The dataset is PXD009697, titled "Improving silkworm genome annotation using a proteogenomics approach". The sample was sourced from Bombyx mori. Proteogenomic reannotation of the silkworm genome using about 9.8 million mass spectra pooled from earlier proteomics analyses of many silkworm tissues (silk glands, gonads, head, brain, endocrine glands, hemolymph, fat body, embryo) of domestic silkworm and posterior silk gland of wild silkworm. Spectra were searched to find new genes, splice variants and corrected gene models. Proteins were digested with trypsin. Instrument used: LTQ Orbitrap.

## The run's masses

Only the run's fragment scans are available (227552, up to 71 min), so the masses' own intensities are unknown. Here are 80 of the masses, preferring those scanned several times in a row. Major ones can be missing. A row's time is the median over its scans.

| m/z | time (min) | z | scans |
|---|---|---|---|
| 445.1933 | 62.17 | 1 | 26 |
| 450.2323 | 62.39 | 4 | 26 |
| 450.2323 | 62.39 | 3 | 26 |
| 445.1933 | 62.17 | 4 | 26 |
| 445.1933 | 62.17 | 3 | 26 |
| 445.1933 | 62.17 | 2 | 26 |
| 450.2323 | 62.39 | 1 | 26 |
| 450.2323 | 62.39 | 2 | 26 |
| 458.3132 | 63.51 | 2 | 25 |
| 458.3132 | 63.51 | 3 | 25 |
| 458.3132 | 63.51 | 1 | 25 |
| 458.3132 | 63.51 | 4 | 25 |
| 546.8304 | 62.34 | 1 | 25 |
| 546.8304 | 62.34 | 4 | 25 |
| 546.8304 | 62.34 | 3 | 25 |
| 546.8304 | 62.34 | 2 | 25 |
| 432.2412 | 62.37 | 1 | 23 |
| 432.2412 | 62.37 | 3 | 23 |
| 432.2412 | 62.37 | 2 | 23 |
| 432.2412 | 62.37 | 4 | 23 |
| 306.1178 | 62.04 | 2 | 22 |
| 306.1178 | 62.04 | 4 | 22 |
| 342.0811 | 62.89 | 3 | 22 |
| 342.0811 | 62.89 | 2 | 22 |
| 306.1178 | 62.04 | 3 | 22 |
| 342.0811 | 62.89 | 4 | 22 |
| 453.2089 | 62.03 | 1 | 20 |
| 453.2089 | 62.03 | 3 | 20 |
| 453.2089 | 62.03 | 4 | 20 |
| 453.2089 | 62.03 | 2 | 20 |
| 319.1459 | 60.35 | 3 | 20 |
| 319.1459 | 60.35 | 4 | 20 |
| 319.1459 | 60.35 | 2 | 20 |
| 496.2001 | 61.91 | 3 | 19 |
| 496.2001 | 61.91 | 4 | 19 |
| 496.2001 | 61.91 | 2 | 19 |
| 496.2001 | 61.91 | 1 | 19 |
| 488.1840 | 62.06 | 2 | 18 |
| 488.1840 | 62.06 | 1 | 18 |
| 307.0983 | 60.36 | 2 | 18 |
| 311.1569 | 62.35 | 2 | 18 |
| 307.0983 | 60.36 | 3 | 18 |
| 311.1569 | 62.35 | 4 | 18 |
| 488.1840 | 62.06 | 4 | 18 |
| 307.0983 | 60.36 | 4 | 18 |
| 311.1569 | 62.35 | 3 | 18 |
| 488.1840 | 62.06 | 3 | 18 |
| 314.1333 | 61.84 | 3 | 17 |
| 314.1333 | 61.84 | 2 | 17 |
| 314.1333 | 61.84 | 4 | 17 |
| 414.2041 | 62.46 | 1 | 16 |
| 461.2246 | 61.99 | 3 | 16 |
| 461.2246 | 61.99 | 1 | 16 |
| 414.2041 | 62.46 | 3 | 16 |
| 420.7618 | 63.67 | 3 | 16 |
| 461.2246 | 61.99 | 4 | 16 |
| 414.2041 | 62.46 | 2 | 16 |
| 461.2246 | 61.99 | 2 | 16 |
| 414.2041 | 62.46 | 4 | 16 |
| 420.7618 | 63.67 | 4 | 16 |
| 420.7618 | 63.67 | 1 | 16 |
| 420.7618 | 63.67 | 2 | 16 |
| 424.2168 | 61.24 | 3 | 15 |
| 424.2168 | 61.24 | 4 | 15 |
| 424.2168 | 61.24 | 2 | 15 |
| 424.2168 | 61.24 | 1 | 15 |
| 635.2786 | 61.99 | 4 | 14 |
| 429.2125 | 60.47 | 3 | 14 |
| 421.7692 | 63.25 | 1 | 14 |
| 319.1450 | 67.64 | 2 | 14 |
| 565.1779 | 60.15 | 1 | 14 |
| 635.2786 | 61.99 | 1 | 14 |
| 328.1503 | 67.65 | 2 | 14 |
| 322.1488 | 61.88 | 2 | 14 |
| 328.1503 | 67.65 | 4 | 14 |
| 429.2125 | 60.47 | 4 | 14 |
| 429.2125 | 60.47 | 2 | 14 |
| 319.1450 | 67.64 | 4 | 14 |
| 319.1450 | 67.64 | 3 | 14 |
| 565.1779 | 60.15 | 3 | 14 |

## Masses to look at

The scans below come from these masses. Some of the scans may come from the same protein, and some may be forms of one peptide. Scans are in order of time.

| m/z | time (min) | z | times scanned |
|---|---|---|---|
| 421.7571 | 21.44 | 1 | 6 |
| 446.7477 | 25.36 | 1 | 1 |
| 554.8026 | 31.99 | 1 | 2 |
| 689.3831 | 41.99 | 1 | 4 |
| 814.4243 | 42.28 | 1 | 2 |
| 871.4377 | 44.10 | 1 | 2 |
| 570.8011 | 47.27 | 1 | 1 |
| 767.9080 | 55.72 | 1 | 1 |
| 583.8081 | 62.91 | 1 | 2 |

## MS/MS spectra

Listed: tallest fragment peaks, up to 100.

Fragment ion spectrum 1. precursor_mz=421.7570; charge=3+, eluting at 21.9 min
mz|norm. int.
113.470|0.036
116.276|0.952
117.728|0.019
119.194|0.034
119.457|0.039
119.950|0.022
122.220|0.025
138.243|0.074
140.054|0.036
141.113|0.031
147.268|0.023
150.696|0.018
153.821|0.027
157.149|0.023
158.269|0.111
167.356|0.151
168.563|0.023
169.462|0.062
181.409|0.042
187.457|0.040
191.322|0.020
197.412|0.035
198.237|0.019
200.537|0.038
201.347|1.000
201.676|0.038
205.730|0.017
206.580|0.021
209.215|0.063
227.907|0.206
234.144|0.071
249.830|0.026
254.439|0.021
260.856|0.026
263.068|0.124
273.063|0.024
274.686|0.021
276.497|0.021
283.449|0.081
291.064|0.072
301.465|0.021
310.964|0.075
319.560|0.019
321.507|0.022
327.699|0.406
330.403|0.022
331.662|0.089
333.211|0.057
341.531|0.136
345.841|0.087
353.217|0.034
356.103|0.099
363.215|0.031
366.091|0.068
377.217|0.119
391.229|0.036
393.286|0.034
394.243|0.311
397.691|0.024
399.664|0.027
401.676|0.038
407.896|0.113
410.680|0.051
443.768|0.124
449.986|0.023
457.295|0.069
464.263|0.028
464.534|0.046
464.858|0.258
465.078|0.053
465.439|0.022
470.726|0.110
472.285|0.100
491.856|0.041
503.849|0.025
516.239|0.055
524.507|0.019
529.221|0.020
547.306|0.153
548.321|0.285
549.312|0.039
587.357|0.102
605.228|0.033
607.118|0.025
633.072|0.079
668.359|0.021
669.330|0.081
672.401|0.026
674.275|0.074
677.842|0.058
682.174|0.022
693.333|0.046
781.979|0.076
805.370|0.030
Assignment: not identified

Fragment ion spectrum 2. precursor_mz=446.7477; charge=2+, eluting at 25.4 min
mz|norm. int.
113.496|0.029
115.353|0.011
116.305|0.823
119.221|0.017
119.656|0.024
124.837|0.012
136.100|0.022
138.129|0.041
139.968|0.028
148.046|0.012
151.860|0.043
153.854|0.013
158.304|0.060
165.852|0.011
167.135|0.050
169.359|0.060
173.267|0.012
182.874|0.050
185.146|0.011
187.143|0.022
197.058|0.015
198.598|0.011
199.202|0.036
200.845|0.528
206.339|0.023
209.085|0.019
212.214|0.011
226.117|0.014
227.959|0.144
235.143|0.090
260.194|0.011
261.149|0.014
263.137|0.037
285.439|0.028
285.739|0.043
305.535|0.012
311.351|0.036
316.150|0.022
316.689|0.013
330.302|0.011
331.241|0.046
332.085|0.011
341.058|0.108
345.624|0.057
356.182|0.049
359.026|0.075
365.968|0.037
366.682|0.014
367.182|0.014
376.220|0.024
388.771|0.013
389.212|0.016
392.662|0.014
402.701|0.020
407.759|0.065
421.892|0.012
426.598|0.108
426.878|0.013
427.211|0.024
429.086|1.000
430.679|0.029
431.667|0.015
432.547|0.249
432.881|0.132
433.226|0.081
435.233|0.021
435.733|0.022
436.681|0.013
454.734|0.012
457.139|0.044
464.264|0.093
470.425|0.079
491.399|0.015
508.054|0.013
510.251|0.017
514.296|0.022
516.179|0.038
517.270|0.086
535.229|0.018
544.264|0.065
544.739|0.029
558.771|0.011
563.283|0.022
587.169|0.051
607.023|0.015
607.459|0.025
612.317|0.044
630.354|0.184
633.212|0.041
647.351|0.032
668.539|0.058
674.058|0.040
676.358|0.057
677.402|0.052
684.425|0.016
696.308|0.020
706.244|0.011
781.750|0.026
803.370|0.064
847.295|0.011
Assignment: none found

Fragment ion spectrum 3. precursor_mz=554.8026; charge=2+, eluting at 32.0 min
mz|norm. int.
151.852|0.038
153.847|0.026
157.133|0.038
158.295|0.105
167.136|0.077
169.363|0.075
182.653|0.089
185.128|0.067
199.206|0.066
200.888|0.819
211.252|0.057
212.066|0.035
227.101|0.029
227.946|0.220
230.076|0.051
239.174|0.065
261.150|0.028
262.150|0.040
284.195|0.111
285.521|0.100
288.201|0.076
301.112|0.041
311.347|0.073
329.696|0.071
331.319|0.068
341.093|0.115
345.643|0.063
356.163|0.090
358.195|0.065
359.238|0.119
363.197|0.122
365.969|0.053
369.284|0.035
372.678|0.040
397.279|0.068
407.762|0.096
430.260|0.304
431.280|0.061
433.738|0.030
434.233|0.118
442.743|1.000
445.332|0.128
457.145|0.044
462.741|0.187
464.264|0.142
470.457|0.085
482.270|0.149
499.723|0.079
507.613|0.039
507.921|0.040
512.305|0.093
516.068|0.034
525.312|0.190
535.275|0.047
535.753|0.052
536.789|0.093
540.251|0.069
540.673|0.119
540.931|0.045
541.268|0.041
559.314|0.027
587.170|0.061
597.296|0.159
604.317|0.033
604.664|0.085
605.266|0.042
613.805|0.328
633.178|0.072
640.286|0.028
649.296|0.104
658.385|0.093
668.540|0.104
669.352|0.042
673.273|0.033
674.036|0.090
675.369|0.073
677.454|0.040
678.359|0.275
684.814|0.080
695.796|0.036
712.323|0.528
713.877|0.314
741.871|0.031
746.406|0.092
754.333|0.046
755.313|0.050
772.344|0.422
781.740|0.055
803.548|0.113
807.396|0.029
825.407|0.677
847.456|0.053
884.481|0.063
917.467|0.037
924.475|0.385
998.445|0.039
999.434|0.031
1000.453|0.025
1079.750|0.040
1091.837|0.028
Assignment: ALVIDYATSR
Match probability: 99%
Peak annotations:
157.133: a2+
185.128: b2+
262.150: y2+
284.195: b3+
363.197: y3+
369.284: a4+
397.279: b4+
434.233: y4+
462.741: y8++
512.305: b5+
597.296: y5+
675.369: b6+
712.323: y6+
746.406: b7+
807.396: y7-H2O+
825.407: y7+
847.456: b8+
924.475: y8+

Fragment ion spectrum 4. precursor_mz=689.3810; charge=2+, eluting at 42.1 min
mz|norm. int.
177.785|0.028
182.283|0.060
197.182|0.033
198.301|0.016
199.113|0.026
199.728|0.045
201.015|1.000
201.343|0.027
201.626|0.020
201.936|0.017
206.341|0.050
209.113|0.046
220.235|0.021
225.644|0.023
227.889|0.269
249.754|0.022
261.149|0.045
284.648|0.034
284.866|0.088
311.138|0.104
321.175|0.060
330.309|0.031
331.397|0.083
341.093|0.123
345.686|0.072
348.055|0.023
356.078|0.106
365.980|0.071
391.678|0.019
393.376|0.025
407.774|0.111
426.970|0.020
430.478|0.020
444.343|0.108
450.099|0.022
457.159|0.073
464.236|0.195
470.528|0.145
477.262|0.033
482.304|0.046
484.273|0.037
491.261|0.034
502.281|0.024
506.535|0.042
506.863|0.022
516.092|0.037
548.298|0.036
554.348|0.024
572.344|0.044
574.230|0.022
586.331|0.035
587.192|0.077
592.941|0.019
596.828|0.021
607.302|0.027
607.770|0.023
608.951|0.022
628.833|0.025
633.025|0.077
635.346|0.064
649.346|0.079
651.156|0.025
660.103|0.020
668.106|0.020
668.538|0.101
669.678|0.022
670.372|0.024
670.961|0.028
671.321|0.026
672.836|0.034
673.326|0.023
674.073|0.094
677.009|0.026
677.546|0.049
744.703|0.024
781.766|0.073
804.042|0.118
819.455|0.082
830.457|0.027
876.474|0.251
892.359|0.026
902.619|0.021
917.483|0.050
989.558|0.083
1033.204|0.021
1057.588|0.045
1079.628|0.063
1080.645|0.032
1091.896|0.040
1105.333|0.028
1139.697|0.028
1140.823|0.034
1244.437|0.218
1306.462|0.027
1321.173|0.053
Assignment: TSSIIGGITAGVSSK
Match probability: 90%
Peak annotations:
321.175: y3+
477.262: y5+
484.273: b5-H2O+
502.281: b5+
548.298: y6+
586.331: y13-H2O++
649.346: y7+
819.455: y9+
830.457: b9+
876.474: y10+
989.558: y11+
1057.588: b12+

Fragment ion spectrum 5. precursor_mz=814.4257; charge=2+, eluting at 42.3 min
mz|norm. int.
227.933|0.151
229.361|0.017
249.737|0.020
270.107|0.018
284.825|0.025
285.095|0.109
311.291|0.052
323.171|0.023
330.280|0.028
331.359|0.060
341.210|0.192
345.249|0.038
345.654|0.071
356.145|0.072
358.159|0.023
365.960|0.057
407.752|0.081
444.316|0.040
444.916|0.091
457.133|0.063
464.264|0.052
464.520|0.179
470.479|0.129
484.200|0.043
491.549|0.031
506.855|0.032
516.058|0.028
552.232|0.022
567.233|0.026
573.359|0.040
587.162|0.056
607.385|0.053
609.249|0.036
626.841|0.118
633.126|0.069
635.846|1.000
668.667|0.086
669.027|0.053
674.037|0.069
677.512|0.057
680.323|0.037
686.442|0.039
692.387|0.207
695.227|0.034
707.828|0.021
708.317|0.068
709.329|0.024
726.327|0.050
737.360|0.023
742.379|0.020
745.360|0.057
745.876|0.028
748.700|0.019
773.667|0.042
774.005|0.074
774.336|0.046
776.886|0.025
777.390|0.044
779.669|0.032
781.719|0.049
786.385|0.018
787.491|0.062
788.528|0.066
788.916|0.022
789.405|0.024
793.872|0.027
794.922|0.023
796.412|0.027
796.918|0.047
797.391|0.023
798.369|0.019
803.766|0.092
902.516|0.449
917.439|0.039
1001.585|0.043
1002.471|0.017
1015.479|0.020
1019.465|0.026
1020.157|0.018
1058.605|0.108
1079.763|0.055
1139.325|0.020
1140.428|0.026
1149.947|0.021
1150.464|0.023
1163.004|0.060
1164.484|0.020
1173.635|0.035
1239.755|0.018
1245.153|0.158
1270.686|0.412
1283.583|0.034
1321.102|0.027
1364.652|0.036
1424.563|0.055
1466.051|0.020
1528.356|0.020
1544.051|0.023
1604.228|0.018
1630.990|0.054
Assignment: EDLPDGVDTLEVVVK
Match probability: 99%
Peak annotations:
270.107: internal-PDG
345.249: y3+
358.159: b3+
444.316: y4+
484.200: internal-PDGVD
552.232: b5-H2O+
573.359: y5+
609.249: b6-H2O+
626.841: y12-H2O++
635.846: y12++
686.442: y6+
692.387: y13++
708.317: b7-H2O+
726.327: b7+
787.491: y7+
902.516: y8+
1001.585: y9+
1058.605: y10+
1173.635: y11+
1270.686: y12+
1283.583: b12+
1364.652: b13-H2O+

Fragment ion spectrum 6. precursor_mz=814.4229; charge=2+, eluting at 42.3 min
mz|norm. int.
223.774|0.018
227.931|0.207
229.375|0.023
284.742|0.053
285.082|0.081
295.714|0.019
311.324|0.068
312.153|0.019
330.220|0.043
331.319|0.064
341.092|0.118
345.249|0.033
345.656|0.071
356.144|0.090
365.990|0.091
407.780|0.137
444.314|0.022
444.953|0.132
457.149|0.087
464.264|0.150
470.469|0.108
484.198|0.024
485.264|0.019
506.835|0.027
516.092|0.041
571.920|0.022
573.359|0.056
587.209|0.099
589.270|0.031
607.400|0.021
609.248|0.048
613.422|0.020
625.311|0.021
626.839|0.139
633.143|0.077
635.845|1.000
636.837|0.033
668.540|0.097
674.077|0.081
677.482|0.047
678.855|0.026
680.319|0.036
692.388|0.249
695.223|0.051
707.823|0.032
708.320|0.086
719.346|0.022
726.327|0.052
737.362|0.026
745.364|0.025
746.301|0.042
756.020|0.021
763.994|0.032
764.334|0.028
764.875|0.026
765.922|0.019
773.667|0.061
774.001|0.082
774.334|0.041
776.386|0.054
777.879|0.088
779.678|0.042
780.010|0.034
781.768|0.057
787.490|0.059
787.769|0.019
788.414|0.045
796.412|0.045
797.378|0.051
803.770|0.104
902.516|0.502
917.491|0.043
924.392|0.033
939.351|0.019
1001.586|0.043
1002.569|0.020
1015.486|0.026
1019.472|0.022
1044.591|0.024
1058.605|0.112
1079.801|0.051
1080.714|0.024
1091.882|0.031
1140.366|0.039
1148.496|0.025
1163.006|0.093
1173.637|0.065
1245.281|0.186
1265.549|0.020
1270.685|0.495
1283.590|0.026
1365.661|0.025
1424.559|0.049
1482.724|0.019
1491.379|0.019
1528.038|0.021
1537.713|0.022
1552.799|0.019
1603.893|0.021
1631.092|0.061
The same precursor as scan 5 and at about the same time. Recurring here: that scan's y7+, y8+, y9+, y10+, y11+, y12+, y12++ and y13++.
Assignment: EDLPDGVDTLEVVVK
Match probability: 99%
Peak annotations:
345.249: y3+
444.314: y4+
573.359: y5+
609.248: b6-H2O+
626.839: y12-H2O++
635.845: y12++
692.388: y13++
708.320: b7-H2O+
726.327: b7+
787.490: y7+
902.516: y8+
924.392: b9-H2O+
1001.586: y9+
1058.605: y10+
1173.637: y11+
1270.685: y12+
1283.590: b12+

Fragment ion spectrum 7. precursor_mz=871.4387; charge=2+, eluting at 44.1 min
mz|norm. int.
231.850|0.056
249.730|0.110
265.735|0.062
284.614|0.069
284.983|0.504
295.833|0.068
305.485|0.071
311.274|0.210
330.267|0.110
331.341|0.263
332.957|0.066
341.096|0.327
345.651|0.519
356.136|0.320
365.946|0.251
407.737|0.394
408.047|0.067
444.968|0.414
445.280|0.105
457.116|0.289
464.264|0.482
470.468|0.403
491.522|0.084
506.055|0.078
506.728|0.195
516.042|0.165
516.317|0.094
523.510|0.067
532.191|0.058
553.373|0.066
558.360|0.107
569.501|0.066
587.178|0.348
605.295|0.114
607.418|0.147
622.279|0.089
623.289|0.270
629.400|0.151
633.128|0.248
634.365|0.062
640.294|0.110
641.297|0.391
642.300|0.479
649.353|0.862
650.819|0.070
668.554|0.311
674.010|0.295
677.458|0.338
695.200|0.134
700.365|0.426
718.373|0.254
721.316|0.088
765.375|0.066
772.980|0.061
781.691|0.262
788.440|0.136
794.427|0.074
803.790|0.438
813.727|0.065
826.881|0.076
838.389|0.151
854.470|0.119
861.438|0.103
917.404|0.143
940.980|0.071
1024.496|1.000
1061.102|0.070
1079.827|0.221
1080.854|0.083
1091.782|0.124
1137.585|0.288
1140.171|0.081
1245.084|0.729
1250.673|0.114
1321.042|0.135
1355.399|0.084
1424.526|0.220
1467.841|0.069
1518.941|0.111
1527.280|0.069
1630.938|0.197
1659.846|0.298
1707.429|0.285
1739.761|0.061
Assignment: TGDAFLLYPDPIYEK
Match probability: 55%
Peak annotations:
605.295: b6+
649.353: y5+
700.365: b7-H2O+
718.373: b7+
861.438: y7+
1024.496: y8+
1137.585: y9+
1250.673: y10+

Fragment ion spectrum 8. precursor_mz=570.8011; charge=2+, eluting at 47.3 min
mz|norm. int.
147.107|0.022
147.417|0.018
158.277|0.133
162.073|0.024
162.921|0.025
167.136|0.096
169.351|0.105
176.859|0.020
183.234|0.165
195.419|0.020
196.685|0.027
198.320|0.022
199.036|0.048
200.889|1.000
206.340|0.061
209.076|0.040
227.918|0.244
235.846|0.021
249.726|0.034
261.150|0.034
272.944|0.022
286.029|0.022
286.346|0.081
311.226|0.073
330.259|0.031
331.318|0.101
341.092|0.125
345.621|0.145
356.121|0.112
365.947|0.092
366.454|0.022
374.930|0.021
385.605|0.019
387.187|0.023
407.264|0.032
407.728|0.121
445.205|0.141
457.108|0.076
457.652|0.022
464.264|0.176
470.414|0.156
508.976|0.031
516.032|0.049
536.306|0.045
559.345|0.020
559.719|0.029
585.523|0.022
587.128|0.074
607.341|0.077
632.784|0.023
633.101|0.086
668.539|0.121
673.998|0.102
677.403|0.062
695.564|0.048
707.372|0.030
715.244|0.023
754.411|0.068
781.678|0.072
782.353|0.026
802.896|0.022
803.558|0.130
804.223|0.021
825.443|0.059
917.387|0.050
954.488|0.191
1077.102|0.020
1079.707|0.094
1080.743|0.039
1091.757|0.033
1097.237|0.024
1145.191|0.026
Assignment: SVEAFAEFIK
Match probability: 90%
Peak annotations:
387.187: b4+
407.264: y3+
536.306: y4+
607.341: y5+
754.411: y6+
825.443: y7+
954.488: y8+

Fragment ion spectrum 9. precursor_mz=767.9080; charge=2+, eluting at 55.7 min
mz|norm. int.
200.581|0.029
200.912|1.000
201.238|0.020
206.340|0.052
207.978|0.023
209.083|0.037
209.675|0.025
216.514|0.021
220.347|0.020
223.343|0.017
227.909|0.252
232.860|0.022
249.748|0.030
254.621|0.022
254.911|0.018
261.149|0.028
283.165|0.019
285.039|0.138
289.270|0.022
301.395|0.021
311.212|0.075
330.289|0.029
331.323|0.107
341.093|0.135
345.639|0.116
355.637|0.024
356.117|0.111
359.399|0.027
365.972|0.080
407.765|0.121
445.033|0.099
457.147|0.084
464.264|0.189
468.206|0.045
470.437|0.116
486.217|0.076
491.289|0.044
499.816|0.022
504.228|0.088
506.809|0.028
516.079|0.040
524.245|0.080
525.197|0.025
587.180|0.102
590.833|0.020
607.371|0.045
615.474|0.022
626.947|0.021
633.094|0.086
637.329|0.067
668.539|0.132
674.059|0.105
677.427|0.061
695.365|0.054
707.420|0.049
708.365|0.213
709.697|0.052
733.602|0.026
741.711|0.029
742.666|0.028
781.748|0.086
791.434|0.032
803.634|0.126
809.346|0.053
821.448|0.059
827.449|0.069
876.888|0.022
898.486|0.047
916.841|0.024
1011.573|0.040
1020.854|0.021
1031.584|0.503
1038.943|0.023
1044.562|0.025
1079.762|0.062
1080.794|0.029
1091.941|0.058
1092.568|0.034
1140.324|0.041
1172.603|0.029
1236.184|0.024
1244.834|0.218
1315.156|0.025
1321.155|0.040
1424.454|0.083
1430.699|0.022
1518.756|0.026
Assignment: STSDLPLIAIDSFR
Match probability: 90%
Peak annotations:
486.217: b5-H2O+
504.228: b5+
524.245: y4+
637.329: y5+
708.365: y6+
821.448: y7+
827.449: b8+
898.486: b9+
1011.573: b10+
1031.584: y9+

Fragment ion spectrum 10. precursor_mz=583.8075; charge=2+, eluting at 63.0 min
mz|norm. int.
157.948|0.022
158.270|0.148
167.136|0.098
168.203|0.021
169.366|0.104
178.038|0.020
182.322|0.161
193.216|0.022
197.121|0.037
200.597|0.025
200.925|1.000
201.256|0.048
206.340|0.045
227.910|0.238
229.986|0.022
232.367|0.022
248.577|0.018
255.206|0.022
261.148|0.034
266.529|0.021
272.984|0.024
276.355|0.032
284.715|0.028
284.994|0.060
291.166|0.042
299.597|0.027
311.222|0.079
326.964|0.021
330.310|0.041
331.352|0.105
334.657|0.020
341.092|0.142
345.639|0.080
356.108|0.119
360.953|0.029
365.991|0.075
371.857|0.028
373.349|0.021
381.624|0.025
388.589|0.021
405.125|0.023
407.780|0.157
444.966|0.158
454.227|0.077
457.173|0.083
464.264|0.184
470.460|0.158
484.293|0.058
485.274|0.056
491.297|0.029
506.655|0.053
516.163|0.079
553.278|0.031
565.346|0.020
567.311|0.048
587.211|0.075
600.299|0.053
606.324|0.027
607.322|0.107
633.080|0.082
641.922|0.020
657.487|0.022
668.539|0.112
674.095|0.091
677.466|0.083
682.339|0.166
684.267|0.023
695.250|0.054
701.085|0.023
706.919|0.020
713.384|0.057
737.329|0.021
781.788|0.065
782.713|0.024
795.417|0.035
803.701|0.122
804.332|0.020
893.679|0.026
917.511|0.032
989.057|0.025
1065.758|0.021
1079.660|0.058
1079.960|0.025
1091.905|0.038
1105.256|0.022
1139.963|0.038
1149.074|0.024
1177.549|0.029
Assignment: [-17.0265]-QFLLDLYSGK
Match probability: 90%
Peak annotations:
291.166: y3+
454.227: y4+
485.274: b4+
567.311: y5+
600.299: b5+
682.339: y6+
713.384: b6+
795.417: y7+

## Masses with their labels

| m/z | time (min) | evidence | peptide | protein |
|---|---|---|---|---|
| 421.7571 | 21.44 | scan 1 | not assigned | - |
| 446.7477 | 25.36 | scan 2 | not assigned | - |
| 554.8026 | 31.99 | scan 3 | ALVIDYATSR | Sema domain-containing protein (A0A8R1WK73) |
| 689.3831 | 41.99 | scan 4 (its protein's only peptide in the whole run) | TSSIIGGITAGVSSK | Tumor protein D54 (A0A8R2AJI9) (rests on one peptide) |
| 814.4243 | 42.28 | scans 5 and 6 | EDLPDGVDTLEVVVK | Sema domain-containing protein (A0A8R1WK73) |
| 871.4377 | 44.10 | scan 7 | TGDAFLLYPDPIYEK (uncertain) | Sema domain-containing protein (A0A8R1WK73), if the peptide is right |
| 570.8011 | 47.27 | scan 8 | SVEAFAEFIK | Thioredoxin domain-containing protein (A0A8R2AG19) |
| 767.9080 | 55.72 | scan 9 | STSDLPLIAIDSFR | Thioredoxin domain-containing protein (A0A8R2AG19) |
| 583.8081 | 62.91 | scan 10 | [-17.0265]-QFLLDLYSGK | Thioredoxin domain-containing protein (A0A8R2AG19) |

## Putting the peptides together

- Scans 3, 5 and 6: 2 peptides of Sema domain-containing protein (A0A8R1WK73). These scans cover residues 99-108 and 1198-1212 of its 1898 residues. Scan 7 may belong here too.
- Scans 8, 9 and 10: 3 peptides of Thioredoxin domain-containing protein (A0A8R2AG19). These scans cover residues 133-142, 322-335 and 354-363 of its 410 residues.